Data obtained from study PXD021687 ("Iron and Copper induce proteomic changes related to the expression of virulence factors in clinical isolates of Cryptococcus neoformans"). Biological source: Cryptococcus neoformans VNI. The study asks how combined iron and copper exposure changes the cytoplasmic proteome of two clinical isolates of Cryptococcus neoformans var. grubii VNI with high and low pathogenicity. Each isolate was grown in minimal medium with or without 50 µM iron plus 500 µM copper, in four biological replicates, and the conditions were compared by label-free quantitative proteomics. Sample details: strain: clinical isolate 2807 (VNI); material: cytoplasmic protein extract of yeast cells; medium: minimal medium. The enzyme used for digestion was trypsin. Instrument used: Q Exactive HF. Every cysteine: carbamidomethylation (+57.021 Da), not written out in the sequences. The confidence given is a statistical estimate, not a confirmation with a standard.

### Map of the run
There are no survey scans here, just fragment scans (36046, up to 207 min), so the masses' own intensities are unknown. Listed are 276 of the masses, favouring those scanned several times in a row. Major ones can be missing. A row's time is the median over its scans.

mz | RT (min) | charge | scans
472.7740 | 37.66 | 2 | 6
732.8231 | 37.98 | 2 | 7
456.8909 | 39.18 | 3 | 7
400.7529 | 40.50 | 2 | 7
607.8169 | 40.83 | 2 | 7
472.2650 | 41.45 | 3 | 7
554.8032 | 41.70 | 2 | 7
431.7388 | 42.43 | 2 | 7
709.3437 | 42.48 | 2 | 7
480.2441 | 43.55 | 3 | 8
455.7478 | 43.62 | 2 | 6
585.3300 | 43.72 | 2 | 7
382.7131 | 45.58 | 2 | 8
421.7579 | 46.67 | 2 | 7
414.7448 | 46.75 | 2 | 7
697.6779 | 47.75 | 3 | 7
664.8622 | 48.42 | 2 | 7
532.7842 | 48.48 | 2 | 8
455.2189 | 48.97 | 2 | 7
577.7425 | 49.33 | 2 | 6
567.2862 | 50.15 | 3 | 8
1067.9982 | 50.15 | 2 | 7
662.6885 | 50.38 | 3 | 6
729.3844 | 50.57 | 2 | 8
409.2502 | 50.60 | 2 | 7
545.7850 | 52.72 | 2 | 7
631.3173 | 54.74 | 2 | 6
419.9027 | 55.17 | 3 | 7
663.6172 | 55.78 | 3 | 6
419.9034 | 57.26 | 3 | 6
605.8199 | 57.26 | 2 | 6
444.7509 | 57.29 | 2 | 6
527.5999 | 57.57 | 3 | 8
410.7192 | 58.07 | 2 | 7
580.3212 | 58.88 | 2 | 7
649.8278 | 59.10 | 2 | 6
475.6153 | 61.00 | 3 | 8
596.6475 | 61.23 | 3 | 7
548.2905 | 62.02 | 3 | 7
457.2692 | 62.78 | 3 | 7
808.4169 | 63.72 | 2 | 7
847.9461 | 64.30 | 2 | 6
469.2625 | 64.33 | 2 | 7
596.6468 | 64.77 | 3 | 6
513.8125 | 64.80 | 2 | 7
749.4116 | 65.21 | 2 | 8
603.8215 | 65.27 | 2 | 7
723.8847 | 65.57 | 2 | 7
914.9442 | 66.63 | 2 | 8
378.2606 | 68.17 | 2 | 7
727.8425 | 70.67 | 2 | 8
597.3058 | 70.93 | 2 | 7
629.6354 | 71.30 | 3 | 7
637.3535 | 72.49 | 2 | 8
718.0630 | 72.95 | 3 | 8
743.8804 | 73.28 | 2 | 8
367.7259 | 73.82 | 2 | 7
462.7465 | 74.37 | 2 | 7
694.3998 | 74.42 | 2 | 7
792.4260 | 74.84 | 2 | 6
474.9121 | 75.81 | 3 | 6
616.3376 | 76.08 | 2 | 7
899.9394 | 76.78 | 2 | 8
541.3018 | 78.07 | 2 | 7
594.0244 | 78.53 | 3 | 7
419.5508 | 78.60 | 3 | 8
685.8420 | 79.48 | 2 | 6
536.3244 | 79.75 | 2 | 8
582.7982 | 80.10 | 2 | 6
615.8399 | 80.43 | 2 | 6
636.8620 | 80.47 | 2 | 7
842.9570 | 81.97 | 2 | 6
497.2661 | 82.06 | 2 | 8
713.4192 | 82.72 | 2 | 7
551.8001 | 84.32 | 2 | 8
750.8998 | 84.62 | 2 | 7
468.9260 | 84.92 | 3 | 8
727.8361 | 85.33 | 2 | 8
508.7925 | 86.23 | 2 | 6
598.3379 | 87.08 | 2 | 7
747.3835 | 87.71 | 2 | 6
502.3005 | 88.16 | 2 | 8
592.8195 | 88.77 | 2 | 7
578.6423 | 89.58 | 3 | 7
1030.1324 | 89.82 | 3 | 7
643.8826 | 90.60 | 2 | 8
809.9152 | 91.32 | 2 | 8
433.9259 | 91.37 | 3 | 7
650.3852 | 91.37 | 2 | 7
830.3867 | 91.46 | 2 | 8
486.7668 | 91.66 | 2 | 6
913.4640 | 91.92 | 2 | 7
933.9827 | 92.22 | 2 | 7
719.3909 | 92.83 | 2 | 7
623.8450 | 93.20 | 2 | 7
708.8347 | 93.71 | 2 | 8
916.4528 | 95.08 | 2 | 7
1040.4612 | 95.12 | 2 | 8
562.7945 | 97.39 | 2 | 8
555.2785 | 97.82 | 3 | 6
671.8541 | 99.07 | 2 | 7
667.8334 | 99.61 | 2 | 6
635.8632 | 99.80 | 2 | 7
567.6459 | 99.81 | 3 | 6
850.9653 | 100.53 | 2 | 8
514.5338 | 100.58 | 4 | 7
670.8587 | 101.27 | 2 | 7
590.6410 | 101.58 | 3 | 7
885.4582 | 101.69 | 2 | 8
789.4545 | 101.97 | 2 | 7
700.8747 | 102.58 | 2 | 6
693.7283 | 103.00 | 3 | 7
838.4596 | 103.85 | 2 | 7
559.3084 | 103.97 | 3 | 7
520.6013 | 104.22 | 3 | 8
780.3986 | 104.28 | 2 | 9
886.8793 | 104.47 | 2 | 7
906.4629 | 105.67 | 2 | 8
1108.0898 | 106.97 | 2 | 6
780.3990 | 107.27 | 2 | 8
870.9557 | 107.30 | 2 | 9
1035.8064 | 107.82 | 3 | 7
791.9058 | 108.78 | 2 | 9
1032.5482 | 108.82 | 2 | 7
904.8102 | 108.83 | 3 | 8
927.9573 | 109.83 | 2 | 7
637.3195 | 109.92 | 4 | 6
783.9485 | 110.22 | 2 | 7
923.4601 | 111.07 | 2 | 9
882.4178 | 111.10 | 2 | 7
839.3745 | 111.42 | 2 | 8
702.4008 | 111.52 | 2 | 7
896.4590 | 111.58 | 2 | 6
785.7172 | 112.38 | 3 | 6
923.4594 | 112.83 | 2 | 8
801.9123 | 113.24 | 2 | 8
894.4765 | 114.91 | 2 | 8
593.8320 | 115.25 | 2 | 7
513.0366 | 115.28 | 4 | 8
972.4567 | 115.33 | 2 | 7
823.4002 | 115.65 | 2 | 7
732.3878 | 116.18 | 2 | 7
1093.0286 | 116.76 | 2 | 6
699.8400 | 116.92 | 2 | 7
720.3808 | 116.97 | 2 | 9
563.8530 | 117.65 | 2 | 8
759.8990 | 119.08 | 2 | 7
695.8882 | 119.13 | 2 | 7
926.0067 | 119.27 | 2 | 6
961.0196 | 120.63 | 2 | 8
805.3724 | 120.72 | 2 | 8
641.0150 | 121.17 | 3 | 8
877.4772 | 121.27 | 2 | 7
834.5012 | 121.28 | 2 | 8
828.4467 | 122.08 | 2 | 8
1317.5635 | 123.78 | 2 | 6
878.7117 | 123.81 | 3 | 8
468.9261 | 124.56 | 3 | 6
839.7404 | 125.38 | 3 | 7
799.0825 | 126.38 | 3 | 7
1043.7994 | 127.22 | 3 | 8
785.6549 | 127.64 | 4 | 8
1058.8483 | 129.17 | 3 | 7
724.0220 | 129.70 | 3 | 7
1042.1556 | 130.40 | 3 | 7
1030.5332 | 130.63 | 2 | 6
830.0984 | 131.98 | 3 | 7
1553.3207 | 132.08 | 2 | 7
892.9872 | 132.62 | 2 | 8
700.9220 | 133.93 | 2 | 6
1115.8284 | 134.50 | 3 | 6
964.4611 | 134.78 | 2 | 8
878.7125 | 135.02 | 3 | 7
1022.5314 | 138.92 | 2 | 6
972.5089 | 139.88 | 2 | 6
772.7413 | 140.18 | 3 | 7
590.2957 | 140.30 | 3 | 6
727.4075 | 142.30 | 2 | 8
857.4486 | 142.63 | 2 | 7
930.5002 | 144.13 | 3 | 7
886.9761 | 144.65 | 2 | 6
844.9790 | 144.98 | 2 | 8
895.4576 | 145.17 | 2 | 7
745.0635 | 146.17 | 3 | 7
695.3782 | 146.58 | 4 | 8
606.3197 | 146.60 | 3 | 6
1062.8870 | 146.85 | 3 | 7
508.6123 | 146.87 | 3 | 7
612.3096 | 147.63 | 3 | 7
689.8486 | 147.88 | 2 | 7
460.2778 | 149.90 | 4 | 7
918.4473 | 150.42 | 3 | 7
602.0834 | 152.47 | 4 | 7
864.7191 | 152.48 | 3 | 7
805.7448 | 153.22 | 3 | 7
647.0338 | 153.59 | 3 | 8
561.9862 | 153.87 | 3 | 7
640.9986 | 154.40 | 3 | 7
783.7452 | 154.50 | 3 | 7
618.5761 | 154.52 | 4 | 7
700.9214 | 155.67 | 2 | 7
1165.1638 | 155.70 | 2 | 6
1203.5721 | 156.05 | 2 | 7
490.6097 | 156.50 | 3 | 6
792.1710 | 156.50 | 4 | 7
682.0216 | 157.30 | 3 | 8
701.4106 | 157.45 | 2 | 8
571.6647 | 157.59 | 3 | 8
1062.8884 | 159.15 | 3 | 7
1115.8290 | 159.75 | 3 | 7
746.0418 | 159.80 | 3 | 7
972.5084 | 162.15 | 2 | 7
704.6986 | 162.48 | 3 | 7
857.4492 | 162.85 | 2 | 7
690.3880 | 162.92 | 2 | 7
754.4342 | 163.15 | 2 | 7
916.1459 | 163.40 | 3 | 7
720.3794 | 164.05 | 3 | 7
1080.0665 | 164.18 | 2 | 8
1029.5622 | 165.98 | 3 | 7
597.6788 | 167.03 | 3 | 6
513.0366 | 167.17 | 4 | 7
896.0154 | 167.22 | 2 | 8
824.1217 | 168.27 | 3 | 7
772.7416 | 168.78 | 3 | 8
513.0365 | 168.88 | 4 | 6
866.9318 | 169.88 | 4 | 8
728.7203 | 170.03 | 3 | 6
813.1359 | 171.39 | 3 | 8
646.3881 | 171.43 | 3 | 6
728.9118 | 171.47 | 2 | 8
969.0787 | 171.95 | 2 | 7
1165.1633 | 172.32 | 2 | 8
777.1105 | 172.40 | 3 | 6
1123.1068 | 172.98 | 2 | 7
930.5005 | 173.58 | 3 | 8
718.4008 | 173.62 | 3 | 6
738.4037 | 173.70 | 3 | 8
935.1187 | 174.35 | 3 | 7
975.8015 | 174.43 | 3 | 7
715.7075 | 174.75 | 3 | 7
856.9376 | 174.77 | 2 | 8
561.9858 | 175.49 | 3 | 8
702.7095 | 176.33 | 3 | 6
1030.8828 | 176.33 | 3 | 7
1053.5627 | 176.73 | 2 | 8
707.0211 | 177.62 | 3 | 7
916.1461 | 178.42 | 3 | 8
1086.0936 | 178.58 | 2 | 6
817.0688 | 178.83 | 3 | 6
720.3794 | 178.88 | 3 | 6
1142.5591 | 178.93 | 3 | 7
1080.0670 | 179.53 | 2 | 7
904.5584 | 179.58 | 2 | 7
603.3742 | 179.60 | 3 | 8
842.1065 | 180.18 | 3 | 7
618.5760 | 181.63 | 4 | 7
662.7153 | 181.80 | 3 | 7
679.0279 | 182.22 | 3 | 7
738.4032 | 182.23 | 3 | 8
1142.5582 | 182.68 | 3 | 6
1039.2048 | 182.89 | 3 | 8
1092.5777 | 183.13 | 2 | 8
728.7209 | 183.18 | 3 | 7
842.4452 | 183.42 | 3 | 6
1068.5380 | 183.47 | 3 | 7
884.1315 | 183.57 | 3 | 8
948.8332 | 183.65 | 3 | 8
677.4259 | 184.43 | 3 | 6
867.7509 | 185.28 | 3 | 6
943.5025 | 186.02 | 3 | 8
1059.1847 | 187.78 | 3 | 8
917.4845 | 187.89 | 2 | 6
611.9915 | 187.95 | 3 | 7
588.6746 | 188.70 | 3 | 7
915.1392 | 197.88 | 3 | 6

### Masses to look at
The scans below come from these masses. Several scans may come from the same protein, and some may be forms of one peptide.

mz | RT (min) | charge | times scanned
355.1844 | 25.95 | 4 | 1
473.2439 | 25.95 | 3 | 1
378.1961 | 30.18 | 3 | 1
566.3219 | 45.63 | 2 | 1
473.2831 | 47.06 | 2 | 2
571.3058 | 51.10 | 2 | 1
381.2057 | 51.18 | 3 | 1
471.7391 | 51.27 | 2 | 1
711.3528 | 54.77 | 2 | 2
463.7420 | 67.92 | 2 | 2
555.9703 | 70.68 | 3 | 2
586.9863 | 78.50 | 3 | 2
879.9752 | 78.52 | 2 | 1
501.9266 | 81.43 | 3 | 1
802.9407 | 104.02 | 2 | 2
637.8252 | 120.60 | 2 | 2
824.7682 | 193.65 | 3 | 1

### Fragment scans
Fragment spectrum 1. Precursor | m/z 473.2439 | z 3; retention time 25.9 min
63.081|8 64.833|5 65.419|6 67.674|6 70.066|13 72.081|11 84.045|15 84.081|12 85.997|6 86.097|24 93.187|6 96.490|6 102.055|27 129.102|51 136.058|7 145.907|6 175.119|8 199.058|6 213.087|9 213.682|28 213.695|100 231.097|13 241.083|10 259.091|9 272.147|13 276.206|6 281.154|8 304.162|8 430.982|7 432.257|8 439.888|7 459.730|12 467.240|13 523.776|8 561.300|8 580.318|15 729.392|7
Call: EELKLDEEKER, high, 99%
Assignments:
175.119 y1+
304.162 y2+
432.257 y3+
561.300 y4+
281.154 y4++
459.730 y7++
523.776 y8++
580.318 y9++
259.091 b2+
272.147 y4-H2O++
241.083 b2-H2O+
102.055 a1+
231.097 a2+
467.240 precursor-H2O+++
84.045 imm(E-H2O)
84.081 imm(K-NH3)
86.097 imm(L/I)

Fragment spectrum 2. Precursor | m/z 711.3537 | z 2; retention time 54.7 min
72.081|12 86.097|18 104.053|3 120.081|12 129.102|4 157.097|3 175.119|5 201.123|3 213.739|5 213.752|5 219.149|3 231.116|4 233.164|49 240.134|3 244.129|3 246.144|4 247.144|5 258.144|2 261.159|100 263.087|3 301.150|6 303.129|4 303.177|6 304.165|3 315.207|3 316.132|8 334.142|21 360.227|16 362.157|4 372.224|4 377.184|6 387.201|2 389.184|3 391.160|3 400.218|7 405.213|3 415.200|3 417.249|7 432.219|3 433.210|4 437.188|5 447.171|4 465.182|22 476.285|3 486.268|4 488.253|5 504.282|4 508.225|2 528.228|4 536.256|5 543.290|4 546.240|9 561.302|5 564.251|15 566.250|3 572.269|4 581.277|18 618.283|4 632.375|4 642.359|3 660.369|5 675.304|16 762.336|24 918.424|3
Call: [+42.0106]-EGYDVRVGDTLR, fairly high, 90%
Assignments:
175.119 y1+
504.282 y4+
561.302 y5+
660.369 y6+
762.336 b6+
918.424 b8+
372.224 y3-NH3+
486.268 y4-H2O+
543.290 y5-H2O+
642.359 y6-H2O+
400.218 y7-NH3++
508.225 b9-H2O++
72.081 imm(V)
86.097 imm(L/I)

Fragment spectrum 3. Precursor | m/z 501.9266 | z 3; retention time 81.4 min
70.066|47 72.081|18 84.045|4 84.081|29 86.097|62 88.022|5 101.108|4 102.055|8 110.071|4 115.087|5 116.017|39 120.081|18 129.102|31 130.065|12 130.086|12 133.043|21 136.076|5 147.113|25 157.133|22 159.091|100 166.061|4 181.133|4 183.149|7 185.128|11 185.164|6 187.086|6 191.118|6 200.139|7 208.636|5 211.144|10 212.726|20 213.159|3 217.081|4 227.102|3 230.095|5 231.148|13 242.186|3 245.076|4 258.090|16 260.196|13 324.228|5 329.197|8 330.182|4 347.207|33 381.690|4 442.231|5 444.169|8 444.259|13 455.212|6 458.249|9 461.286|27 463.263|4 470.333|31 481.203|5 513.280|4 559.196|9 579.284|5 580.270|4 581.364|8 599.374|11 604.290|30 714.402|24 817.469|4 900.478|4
Call: KAFPCWDEPLIK, high, 99%
Assignments:
147.113 y1+
260.196 y2+
470.333 y4+
599.374 y5+
714.402 y6+
900.478 y7+
579.284 y9++
200.139 b2+
347.207 b3+
444.259 b4+
604.290 b5+
129.102 y1-H2O+
130.086 y1-NH3+
242.186 y2-H2O+
581.364 y5-H2O+
442.231 y7-NH3++
329.197 b3-H2O+
330.182 b3-NH3+
101.108 a1+
183.149 internal-PL-CO
211.144 internal-PL
217.081 internal-DE-CO
227.102 internal-EP
230.095 internal-PC-CO
245.076 internal-DE
258.090 internal-PC
324.228 internal-PLI
444.169 internal-PCW
455.212 internal-DEPL
559.196 internal-PCWD
70.066 imm(P)
84.045 imm(E-H2O)
84.081 imm(K-NH3)
86.097 imm(L/I)
102.055 imm(E)
120.081 imm(F)
133.043 imm(C(cam))
159.091 imm(W)

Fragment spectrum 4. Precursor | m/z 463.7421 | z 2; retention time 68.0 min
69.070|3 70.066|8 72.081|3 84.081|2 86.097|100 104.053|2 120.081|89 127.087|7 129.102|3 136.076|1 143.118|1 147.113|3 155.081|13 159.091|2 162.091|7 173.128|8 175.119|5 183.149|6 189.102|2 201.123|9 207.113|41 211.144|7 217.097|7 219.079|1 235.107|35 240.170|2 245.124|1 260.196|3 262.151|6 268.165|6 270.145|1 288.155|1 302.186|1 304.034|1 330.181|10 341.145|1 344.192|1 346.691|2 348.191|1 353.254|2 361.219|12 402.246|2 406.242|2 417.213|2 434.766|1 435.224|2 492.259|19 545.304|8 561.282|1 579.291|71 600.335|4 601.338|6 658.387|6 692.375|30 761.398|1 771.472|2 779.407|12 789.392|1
Call: FSISMVSR, high, 99%
Assignments:
175.119 y1+
262.151 y2+
361.219 y3+
492.259 y4+
579.291 y5+
692.375 y6+
346.691 y6++
779.407 y7+
235.107 b2+
348.191 b3+
435.224 b4+
245.124 y2-NH3+
344.192 y3-NH3+
561.282 y5-H2O+
761.398 y7-H2O+
217.097 b2-H2O+
330.181 b3-H2O+
417.213 b4-H2O+
207.113 a2+
173.128 internal-SI-CO
201.123 internal-SI
219.079 internal-SM
270.145 internal-SIS-H2O
288.155 internal-SIS
72.081 imm(V)
86.097 imm(L/I)
104.053 imm(M)
120.081 imm(F)

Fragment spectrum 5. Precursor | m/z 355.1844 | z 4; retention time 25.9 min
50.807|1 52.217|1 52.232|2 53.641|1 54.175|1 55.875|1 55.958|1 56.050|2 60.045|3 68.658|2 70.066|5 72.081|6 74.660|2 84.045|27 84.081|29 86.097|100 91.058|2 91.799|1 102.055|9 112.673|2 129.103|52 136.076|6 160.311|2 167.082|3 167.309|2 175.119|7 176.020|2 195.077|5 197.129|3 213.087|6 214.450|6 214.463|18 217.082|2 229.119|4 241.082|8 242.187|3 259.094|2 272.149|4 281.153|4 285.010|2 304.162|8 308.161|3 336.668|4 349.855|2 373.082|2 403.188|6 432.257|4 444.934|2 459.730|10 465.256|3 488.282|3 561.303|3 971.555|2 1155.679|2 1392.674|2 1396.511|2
Same neutral mass as scan 1, at another charge and at about the same time. Recurring here: that scan's b2+, y1+, y2+, y3+, y4+, y4++ and y7++.
Call: EELKLDEEKER, high, 99%
Assignments:
175.119 y1+
304.162 y2+
432.257 y3+
561.303 y4+
281.153 y4++
403.188 y6++
459.730 y7++
259.094 b2+
272.149 y4-H2O++
336.668 y5-H2O++
241.082 b2-H2O+
102.055 a1+
229.119 internal-LD
242.187 internal-LK
84.045 imm(E-H2O)
84.081 imm(K-NH3)
86.097 imm(L/I)

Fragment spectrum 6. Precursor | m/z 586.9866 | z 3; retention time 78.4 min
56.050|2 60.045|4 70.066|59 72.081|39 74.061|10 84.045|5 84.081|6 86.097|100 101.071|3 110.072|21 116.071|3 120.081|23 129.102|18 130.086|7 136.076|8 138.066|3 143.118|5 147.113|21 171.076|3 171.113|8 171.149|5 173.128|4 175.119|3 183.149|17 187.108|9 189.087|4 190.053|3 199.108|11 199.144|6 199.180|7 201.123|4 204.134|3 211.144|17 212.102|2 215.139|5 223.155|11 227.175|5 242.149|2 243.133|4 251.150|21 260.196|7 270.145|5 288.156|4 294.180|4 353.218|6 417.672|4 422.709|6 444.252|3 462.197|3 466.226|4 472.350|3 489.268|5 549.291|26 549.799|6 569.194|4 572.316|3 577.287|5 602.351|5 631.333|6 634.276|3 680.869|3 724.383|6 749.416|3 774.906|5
Call: LPTSVYPNHYDIVIK, high, 99%
Assignments:
147.113 y1+
74.061 y1++
260.196 y2+
472.350 y4+
444.252 y7++
549.799 y9++
631.333 y10++
680.869 y11++
724.383 y12++
774.906 y13++
549.291 y14+++
211.144 b2+
129.102 y1-H2O+
130.086 y1-NH3+
294.180 b3-H2O+
183.149 a2+
171.076 internal-TS-H2O
171.113 internal-PT-CO
187.108 internal-SV
189.087 internal-TS
199.108 internal-PT
212.102 internal-PN
270.145 internal-TSV-H2O
288.156 internal-TSV
60.045 imm(S)
70.066 imm(P)
72.081 imm(V)
84.081 imm(K-NH3)
86.097 imm(L/I)
110.072 imm(H)
136.076 imm(Y)

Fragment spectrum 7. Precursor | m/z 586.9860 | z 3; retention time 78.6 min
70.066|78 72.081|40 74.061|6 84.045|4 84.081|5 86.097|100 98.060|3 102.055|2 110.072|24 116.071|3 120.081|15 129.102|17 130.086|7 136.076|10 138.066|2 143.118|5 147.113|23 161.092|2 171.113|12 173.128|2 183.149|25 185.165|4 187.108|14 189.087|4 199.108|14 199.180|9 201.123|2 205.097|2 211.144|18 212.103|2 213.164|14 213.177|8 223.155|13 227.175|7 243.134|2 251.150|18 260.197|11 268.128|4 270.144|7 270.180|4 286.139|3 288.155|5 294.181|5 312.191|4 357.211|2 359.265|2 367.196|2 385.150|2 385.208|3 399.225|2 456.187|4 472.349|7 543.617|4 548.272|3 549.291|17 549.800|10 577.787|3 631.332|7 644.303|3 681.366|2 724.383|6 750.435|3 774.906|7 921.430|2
The same precursor as scan 6 and at about the same time. Recurring here: that scan's y1++, y2+, y4+, y9++, y10++, y12++, y13++ and y14+++.
Call: LPTSVYPNHYDIVIK, high, 99%
Assignments:
147.113 y1+
74.061 y1++
260.197 y2+
359.265 y3+
472.349 y4+
750.435 y6+
549.800 y9++
631.332 y10++
724.383 y12++
774.906 y13++
549.291 y14+++
211.144 b2+
312.191 b3+
399.225 b4+
644.303 b11++
129.102 y1-H2O+
130.086 y1-NH3+
294.181 b3-H2O+
577.787 b10-H2O++
183.149 a2+
161.092 internal-TS-CO
171.113 internal-PT-CO
187.108 internal-SV
189.087 internal-TS
199.108 internal-PT
212.103 internal-PN
268.128 internal-PTS-H2O
270.144 internal-TSV-H2O
286.139 internal-PTS
288.155 internal-TSV
385.208 internal-PTSV
548.272 internal-PTSVY
70.066 imm(P)
72.081 imm(V)
84.081 imm(K-NH3)
86.097 imm(L/I)
110.072 imm(H)
136.076 imm(Y)

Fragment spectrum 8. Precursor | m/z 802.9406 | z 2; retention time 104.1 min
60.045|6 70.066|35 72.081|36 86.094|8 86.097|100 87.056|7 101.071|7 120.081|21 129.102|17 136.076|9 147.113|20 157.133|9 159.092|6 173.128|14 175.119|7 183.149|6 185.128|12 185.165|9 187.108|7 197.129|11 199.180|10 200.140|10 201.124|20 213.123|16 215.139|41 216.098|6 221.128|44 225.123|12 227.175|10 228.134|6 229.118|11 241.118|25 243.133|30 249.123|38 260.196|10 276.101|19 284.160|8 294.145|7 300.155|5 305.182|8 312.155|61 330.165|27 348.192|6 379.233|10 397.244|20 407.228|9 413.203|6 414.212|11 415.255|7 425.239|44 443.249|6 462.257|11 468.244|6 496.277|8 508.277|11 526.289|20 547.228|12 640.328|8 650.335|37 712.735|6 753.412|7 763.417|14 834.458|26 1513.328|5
Call: ELSITNIAISTSDLK, high, 99%
Assignments:
147.113 y1+
260.196 y2+
462.257 y4+
650.335 y6+
763.417 y7+
834.458 y8+
243.133 b2+
330.165 b3+
443.249 b4+
129.102 y1-H2O+
225.123 b2-H2O+
312.155 b3-H2O+
425.239 b4-H2O+
526.289 b5-H2O+
640.328 b6-H2O+
753.412 b7-H2O+
215.139 a2+
415.255 a4+
157.133 internal-IA-CO
173.128 internal-LS-CO
185.128 internal-IA
200.140 internal-NI-CO
201.124 internal-LS
216.098 internal-TN
228.134 internal-NI
229.118 internal-DL
60.045 imm(S)
86.097 imm(L/I)
87.056 imm(N)

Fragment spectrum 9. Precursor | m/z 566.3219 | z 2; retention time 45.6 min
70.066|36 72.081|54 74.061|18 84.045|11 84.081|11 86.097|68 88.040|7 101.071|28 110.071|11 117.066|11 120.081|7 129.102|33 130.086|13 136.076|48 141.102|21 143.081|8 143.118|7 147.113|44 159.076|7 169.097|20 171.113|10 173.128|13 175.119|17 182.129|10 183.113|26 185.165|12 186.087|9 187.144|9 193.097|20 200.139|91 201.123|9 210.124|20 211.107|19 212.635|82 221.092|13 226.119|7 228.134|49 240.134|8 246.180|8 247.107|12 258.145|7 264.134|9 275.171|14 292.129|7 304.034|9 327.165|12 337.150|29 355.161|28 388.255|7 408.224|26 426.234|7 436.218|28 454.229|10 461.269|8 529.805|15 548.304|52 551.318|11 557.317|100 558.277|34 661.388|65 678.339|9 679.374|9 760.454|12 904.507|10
Call: QVGSVLSNTVK, high, 99%
Assignments:
147.113 y1+
246.180 y2+
461.269 y4+
548.304 y5+
661.388 y6+
760.454 y7+
904.507 y9+
228.134 b2+
129.102 y1-H2O+
130.086 y1-NH3+
210.124 b2-H2O+
211.107 b2-NH3+
355.161 b4-NH3+
454.229 b5-NH3+
101.071 a1+
200.139 a2+
557.317 precursor-H2O++
173.128 internal-LS-CO
183.113 internal-LS-H2O
201.123 internal-LS
72.081 imm(V)
74.061 imm(T)
84.045 imm(Q-NH3)
84.081 imm(K-NH3)
86.097 imm(L/I)

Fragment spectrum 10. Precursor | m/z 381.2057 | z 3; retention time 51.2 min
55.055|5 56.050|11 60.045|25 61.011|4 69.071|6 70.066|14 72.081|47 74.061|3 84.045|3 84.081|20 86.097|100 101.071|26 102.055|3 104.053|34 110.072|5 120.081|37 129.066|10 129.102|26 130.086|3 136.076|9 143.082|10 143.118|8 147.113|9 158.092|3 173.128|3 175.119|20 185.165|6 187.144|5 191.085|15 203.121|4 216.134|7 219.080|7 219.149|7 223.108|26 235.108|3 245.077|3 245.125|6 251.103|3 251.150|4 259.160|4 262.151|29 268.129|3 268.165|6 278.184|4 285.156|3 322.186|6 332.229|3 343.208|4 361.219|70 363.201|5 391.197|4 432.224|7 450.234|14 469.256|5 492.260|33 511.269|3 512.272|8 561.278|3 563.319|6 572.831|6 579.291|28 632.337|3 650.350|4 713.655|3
Relative to scan 4, this peptide measures about 215.13 Da heavier. Shared peaks include scan 4's y1+, y2+, y3+, y4+ and y5+. Shifted by that mass: that scan's b2+ to 450.234 (b4+ here), b3+ to 563.319 (b5+ here), b4+ to 650.350 (b6+ here).
Call: SKFSISMVSR, high, 99%
Assignments:
175.119 y1+
262.151 y2+
361.219 y3+
492.260 y4+
579.291 y5+
216.134 b2+
363.201 b3+
450.234 b4+
563.319 b5+
650.350 b6+
391.197 b7++
158.092 y1-NH3+
245.125 y2-NH3+
343.208 y3-H2O+
561.278 y5-H2O+
432.224 b4-H2O+
632.337 b6-H2O+
60.045 a1+
191.085 internal-SM-CO
219.080 internal-SM
235.108 internal-FS
72.081 imm(V)
84.081 imm(K-NH3)
86.097 imm(L/I)
104.053 imm(M)
120.081 imm(F)

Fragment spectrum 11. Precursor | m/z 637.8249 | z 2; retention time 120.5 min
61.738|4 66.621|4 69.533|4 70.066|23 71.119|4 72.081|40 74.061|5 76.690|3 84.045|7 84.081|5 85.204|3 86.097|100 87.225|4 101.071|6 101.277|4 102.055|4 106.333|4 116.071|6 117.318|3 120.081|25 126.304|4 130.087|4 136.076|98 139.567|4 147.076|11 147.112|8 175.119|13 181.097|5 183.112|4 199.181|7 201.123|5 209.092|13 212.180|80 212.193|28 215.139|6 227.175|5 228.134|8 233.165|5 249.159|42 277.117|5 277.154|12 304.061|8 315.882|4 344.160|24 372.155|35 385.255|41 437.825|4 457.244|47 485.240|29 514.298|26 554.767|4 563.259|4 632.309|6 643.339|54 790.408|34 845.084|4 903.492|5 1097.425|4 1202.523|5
Call: unassigned

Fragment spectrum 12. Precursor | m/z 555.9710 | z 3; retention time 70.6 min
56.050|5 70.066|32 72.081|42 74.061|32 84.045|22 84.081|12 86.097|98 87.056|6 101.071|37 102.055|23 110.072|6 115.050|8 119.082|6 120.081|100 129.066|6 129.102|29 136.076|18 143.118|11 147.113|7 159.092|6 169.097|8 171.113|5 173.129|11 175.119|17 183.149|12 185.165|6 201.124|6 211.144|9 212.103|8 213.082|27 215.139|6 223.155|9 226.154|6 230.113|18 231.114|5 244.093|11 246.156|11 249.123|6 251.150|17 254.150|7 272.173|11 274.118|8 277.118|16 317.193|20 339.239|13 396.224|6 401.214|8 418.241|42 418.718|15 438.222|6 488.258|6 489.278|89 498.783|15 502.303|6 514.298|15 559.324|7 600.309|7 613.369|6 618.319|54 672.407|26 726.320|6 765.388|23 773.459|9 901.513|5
Call: KPIYGLTQFEATAAR, high, 99%
Assignments:
175.119 y1+
246.156 y2+
317.193 y3+
418.241 y4+
489.278 y5+
618.319 y6+
765.388 y7+
226.154 b2+
339.239 b3+
502.303 b4+
559.324 b5+
672.407 b6+
773.459 b7+
901.513 b8+
401.214 y4-NH3+
600.309 y6-H2O+
438.222 y8-H2O++
143.118 internal-GL-CO
171.113 internal-GL
183.149 internal-PI-CO
211.144 internal-PI
212.103 internal-TQ-H2O
215.139 internal-LT
230.113 internal-TQ
249.123 internal-FE-CO
277.118 internal-FE
70.066 imm(P)
74.061 imm(T)
84.045 imm(E-H2O)
84.081 imm(K-NH3)
86.097 imm(L/I)
101.071 imm(Q)
102.055 imm(E)
120.081 imm(F)
136.076 imm(Y)

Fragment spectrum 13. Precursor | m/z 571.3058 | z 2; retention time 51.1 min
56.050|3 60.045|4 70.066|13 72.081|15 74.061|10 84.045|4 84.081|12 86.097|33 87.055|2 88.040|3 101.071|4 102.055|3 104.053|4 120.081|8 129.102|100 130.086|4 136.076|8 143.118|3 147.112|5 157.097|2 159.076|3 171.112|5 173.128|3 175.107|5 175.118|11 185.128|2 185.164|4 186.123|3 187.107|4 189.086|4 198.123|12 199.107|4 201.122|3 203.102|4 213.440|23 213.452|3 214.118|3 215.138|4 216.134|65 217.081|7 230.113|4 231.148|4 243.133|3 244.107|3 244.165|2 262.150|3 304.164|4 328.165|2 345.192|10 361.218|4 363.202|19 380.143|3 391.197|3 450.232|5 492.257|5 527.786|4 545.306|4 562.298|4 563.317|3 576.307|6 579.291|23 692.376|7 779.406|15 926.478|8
The same neutral mass as scan 10, in a different charge state and at about the same time. The peaks in common include scan 10's b4+, b5+, b7++, y1+, y2+, y3+, y4+ and y5+.
Call: SKFSISMVSR, high, 99%
Assignments:
175.118 y1+
262.150 y2+
361.218 y3+
492.257 y4+
579.291 y5+
692.376 y6+
779.406 y7+
926.478 y8+
527.786 y9++
216.134 b2+
363.202 b3+
450.232 b4+
563.317 b5+
391.197 b7++
198.123 b2-H2O+
199.107 b2-NH3+
345.192 b3-H2O+
545.306 b5-H2O+
60.045 a1+
562.298 precursor-H2O++
173.128 internal-SI-CO
187.107 internal-VS
201.122 internal-SI
72.081 imm(V)
84.081 imm(K-NH3)
86.097 imm(L/I)
104.053 imm(M)
120.081 imm(F)

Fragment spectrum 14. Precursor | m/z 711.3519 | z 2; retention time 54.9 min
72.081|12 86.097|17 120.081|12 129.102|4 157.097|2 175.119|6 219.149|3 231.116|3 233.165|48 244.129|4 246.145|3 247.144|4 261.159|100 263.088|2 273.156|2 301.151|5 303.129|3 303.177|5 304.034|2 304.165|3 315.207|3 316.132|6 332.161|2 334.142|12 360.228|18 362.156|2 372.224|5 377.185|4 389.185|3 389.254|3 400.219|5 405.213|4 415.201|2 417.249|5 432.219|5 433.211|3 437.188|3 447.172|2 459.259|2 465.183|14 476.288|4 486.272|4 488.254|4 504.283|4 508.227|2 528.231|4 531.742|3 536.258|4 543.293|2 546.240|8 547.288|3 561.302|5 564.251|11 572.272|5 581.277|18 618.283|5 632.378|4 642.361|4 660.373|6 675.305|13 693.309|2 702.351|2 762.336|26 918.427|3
The same precursor as scan 2 and at about the same time. Recurring here: scan 2's b6+, b8+, y1+, y4+, y5+ and y6+.
Call: [+42.0106]-EGYDVRVGDTLR, fairly high, 90%
Assignments:
175.119 y1+
389.254 y3+
504.283 y4+
561.302 y5+
660.373 y6+
762.336 b6+
918.427 b8+
372.224 y3-NH3+
486.272 y4-H2O+
543.293 y5-H2O+
642.361 y6-H2O+
400.219 y7-NH3++
508.227 b9-H2O++
702.351 precursor-H2O++
72.081 imm(V)
86.097 imm(L/I)

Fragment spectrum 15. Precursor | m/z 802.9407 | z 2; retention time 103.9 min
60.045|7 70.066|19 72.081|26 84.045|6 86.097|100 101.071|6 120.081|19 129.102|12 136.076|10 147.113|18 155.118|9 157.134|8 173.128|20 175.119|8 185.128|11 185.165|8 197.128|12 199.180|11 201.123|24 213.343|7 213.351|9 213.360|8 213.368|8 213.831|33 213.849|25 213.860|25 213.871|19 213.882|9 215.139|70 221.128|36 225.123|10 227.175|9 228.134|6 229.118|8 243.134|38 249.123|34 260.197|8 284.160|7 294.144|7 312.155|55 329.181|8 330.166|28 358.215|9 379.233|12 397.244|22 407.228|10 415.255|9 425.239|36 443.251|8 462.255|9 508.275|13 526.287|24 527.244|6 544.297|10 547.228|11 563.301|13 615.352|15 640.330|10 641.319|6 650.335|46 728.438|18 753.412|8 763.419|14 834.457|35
Same precursor as scan 8 and at about the same time. Shared peaks include that scan's b3+, b4+, y1+, y2+, y4+, y6+, y7+ and y8+.
Call: ELSITNIAISTSDLK, high, 99%
Assignments:
147.113 y1+
260.197 y2+
462.255 y4+
563.301 y5+
650.335 y6+
763.419 y7+
834.457 y8+
243.134 b2+
330.166 b3+
443.251 b4+
544.297 b5+
129.102 y1-H2O+
225.123 b2-H2O+
312.155 b3-H2O+
425.239 b4-H2O+
526.287 b5-H2O+
640.330 b6-H2O+
641.319 b6-NH3+
753.412 b7-H2O+
215.139 a2+
415.255 a4+
157.134 internal-IA-CO
173.128 internal-LS-CO
185.128 internal-IA
201.123 internal-LS
228.134 internal-NI
229.118 internal-DL
329.181 internal-ITN
60.045 imm(S)
84.045 imm(E-H2O)
86.097 imm(L/I)

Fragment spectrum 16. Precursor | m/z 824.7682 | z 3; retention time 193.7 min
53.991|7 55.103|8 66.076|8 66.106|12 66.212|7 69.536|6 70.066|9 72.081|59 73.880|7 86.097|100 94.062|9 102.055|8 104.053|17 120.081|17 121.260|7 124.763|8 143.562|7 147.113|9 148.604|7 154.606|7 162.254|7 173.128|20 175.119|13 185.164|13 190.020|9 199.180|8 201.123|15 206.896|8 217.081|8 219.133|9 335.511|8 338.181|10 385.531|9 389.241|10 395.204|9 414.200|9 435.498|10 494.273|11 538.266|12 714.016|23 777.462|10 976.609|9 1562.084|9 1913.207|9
Call: AAEAADIDVIQVLDEAAAVLVGYR, fairly high, 90%
Assignments:
175.119 y1+
338.181 y2+
395.204 y3+
494.273 y4+
777.462 y7+
414.200 b5+
72.081 imm(V)
86.097 imm(L/I)
102.055 imm(E)

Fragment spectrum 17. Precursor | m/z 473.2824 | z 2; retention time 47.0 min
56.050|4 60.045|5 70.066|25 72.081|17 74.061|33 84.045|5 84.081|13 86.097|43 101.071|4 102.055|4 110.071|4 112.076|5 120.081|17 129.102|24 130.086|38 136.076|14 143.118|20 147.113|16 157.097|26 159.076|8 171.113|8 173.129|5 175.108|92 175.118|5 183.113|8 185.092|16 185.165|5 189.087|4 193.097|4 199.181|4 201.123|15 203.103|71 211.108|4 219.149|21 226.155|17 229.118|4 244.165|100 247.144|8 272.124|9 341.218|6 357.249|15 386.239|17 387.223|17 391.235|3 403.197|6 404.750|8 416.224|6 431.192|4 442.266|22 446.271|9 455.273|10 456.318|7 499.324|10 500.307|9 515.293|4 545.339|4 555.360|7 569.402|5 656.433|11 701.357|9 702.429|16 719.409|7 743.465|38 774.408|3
Call: TTSSLVIPK, high, 99%
Assignments:
147.113 y1+
244.165 y2+
357.249 y3+
456.318 y4+
569.402 y5+
656.433 y6+
743.465 y7+
203.103 b2+
129.102 y1-H2O+
130.086 y1-NH3+
226.155 y2-H2O+
185.092 b2-H2O+
272.124 b3-H2O+
74.061 a1+
175.108 a2+
173.129 internal-SL-CO
183.113 internal-SL-H2O
189.087 internal-TS
201.123 internal-SL
387.223 internal-SSLV
60.045 imm(S)
70.066 imm(P)
72.081 imm(V)
84.081 imm(K-NH3)
86.097 imm(L/I)

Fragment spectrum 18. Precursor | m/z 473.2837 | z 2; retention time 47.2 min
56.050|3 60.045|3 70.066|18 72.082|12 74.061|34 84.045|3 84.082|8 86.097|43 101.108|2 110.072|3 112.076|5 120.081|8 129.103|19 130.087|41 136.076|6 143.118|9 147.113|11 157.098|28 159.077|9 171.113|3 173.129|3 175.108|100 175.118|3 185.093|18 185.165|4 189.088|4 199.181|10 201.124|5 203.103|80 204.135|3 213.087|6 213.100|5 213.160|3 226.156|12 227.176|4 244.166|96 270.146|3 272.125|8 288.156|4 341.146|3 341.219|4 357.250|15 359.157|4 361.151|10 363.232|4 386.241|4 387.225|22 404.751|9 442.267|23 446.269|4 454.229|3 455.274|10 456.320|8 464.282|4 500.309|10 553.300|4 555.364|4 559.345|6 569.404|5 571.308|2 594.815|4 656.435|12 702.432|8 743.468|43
Same precursor as scan 17 and at about the same time. Recurring here: that scan's b2+, y1+, y2+, y3+, y4+, y5+, y6+ and y7+.
Call: TTSSLVIPK, high, 99%
Assignments:
147.113 y1+
244.166 y2+
357.250 y3+
456.320 y4+
569.404 y5+
656.435 y6+
743.468 y7+
203.103 b2+
129.103 y1-H2O+
130.087 y1-NH3+
226.156 y2-H2O+
363.232 y7-H2O++
185.093 b2-H2O+
272.125 b3-H2O+
359.157 b4-H2O+
571.308 b6-H2O+
74.061 a1+
175.108 a2+
464.282 precursor-H2O++
173.129 internal-SL-CO
185.165 internal-LV-CO
189.088 internal-TS
201.124 internal-SL
213.160 internal-LV
270.146 internal-SSL-H2O
288.156 internal-SSL
387.225 internal-SSLV
60.045 imm(S)
70.066 imm(P)
72.082 imm(V)
84.082 imm(K-NH3)
86.097 imm(L/I)
101.108 imm(K)

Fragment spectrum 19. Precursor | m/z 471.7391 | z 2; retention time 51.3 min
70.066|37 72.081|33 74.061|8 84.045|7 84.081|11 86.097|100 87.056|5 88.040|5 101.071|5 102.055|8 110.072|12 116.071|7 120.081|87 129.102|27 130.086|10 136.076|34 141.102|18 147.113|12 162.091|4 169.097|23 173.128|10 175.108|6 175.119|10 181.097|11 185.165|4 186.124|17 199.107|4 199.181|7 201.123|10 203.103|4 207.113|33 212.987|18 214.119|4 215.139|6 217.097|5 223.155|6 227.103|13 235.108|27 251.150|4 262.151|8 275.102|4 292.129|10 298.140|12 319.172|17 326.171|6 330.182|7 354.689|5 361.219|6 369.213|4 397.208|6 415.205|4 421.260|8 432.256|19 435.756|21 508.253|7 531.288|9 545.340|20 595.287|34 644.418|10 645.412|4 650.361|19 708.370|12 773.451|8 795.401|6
Compared with scan 4, the neutral mass is about 15.99 Da heavier. The peaks in common include that scan's b2+, y1+, y2+ and y3+. Shifted by that mass, divided by the ion's charge: that scan's y4+ to 508.253, y5+ to 595.287, y6+ to 708.370, y6++ to 354.689, y7+ to 795.401.
Call: FSISM[+15.9949]VSR, high, 99%
Assignments:
175.119 y1+
262.151 y2+
361.219 y3+
508.253 y4+
595.287 y5+
708.370 y6+
354.689 y6++
795.401 y7+
235.108 b2+
531.288 y5-CH4SO+
217.097 b2-H2O+
330.182 b3-H2O+
207.113 a2+
173.128 internal-SI-CO
201.123 internal-SI
72.081 imm(V)
86.097 imm(L/I)
120.081 imm(F)

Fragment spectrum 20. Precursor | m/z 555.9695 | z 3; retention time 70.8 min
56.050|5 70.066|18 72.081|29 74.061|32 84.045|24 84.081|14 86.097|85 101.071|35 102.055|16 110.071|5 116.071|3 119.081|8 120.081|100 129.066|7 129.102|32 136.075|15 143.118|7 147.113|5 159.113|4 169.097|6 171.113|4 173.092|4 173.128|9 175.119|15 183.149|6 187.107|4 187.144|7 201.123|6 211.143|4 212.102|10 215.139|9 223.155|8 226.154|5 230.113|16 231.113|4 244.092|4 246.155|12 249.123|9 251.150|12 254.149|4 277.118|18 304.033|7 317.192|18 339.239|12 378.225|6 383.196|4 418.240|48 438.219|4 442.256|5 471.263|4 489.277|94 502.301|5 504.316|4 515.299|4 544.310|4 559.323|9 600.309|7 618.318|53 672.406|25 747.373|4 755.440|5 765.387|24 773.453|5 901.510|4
Same precursor as scan 12 and at about the same time. Shared peaks include that scan's b8+, y1+, y2+, y3+, y4+, y5+, y6+ and y7+.
Call: KPIYGLTQFEATAAR, high, 99%
Assignments:
175.119 y1+
246.155 y2+
317.192 y3+
418.240 y4+
489.277 y5+
618.318 y6+
765.387 y7+
383.196 y7++
226.154 b2+
339.239 b3+
502.301 b4+
559.323 b5+
672.406 b6+
773.453 b7+
901.510 b8+
471.263 y5-H2O+
600.309 y6-H2O+
747.373 y7-H2O+
438.219 y8-H2O++
755.440 b7-H2O+
378.225 b7-H2O++
442.256 b8-H2O++
143.118 internal-GL-CO
171.113 internal-GL
173.092 internal-AT
183.149 internal-PI-CO
187.144 internal-LT-CO
211.143 internal-PI
212.102 internal-TQ-H2O
215.139 internal-LT
230.113 internal-TQ
249.123 internal-FE-CO
277.118 internal-FE
544.310 internal-PIYGL
70.066 imm(P)
74.061 imm(T)
84.045 imm(E-H2O)
84.081 imm(K-NH3)
86.097 imm(L/I)
101.071 imm(Q)
102.055 imm(E)
120.081 imm(F)
136.075 imm(Y)

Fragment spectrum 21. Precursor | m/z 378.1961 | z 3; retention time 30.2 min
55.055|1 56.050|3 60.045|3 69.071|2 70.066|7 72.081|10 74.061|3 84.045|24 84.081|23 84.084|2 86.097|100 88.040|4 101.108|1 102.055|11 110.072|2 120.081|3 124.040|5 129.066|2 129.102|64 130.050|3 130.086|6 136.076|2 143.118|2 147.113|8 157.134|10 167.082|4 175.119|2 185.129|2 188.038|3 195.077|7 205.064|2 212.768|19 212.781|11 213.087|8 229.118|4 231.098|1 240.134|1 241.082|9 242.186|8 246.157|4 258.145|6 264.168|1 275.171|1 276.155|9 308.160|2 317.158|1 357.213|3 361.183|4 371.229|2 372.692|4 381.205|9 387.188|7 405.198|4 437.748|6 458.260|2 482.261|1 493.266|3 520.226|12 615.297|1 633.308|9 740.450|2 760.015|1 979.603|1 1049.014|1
Against scan 5, this peptide measures about 285.14 Da lighter. Shifted by that mass, divided by the ion's charge: that scan's y3+ to 147.113 (y1+ here), y4+ to 276.155 (y2+ here), y7++ to 317.158 (y5++ here).
Call: EELKLDEEK, high, 99%
Assignments:
147.113 y1+
74.061 y1++
276.155 y2+
405.198 y3+
520.226 y4+
633.308 y5+
317.158 y5++
381.205 y6++
437.748 y7++
129.102 y1-H2O+
130.086 y1-NH3+
258.145 y2-H2O+
387.188 y3-H2O+
615.297 y5-H2O+
372.692 y6-NH3++
493.266 y8-H2O++
241.082 b2-H2O+
482.261 b4-H2O+
102.055 a1+
231.098 a2+
229.118 internal-LD
242.186 internal-LK
357.213 internal-KLD
371.229 internal-ELK
84.045 imm(E-H2O)
84.081 imm(K-NH3)
86.097 imm(L/I)
88.040 imm(D)
101.108 imm(K)

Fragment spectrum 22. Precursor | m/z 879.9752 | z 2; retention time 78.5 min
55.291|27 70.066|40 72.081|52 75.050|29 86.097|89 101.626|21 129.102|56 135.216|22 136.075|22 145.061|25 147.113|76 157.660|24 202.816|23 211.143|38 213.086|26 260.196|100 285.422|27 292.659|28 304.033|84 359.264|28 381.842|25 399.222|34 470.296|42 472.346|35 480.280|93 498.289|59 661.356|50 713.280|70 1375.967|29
The same neutral mass as scan 7, at another charge and at about the same time. Recurring here: scan 7's b2+, b4+, y1+, y2+, y3+ and y4+.
Call: LPTSVYPNHYDIVIK, high, 98%
Assignments:
147.113 y1+
260.196 y2+
359.264 y3+
472.346 y4+
211.143 b2+
399.222 b4+
498.289 b5+
661.356 b6+
129.102 y1-H2O+
480.280 b5-H2O+
470.296 a5+
70.066 imm(P)
72.081 imm(V)
86.097 imm(L/I)
136.075 imm(Y)

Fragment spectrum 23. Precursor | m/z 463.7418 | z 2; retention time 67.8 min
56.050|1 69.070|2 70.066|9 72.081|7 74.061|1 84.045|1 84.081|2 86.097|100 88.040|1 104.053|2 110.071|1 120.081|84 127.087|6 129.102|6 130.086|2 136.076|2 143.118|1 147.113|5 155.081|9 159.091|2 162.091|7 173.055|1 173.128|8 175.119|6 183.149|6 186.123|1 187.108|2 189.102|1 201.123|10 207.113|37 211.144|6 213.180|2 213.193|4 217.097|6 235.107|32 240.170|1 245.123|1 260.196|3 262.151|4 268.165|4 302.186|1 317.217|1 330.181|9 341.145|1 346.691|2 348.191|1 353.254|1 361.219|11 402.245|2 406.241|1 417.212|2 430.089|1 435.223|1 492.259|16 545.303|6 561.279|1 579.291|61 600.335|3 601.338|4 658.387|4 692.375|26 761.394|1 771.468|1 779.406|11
Same precursor as scan 4 and at about the same time. The peaks in common include that scan's y1+, y2+, y3+, y4+, y5+, y6+, y6++ and y7+.
Call: FSISMVSR, high, 99%
Assignments:
175.119 y1+
262.151 y2+
361.219 y3+
492.259 y4+
579.291 y5+
692.375 y6+
346.691 y6++
779.406 y7+
235.107 b2+
348.191 b3+
435.223 b4+
245.123 y2-NH3+
561.279 y5-H2O+
761.394 y7-H2O+
217.097 b2-H2O+
330.181 b3-H2O+
417.212 b4-H2O+
207.113 a2+
173.128 internal-SI-CO
187.108 internal-VS
201.123 internal-SI
72.081 imm(V)
86.097 imm(L/I)
104.053 imm(M)
120.081 imm(F)

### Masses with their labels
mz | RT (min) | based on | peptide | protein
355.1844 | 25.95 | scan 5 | EELKLDEEKER | Aminopeptidase 2 (J9VLP9)
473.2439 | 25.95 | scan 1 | EELKLDEEKER | Aminopeptidase 2 (J9VLP9)
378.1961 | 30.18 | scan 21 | EELKLDEEK | Aminopeptidase 2 (J9VLP9)
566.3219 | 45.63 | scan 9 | QVGSVLSNTVK | Hsp71-like protein (J9VKG0)
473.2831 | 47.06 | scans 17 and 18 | TTSSLVIPK | Aminopeptidase 2 (J9VLP9)
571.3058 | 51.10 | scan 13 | SKFSISMVSR | Aminopeptidase 2 (J9VLP9)
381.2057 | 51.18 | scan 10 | SKFSISMVSR | Aminopeptidase 2 (J9VLP9)
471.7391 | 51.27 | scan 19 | FSISM[+15.9949]VSR | Aminopeptidase 2 (J9VLP9)
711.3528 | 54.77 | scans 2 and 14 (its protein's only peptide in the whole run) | [+42.0106]-EGYDVRVGDTLR | Uncharacterized protein (J9VV09) (rests on one peptide)
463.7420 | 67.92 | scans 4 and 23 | FSISMVSR | Aminopeptidase 2 (J9VLP9)
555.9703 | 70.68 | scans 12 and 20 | KPIYGLTQFEATAAR | Aminopeptidase 2 (J9VLP9)
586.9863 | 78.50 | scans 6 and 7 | LPTSVYPNHYDIVIK | Aminopeptidase 2 (J9VLP9)
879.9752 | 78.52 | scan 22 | LPTSVYPNHYDIVIK | Aminopeptidase 2 (J9VLP9)
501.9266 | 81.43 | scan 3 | KAFPCWDEPLIK | Aminopeptidase 2 (J9VLP9)
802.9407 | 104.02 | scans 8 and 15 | ELSITNIAISTSDLK | Aminopeptidase 2 (J9VLP9)
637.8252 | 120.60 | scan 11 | unassigned | -
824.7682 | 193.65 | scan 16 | AAEAADIDVIQVLDEAAAVLVGYR | Hsp71-like protein (J9VKG0)

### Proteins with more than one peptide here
- Scans 1, 3, 4, 5, 6, 7, 8, 10, 12, 13, 15, 17, 18, 19, 20, 21, 22 and 23: 9 peptides of Aminopeptidase 2 (CNAG_04009, J9VLP9). These scans cover residues 85-99, 133-167 and 217-253 of its 1014 residues.
- Scans 9 and 16: 2 peptides of Hsp71-like protein (CNAG_01404, J9VKG0). These scans cover residues 188-211 and 369-379 of its 601 residues.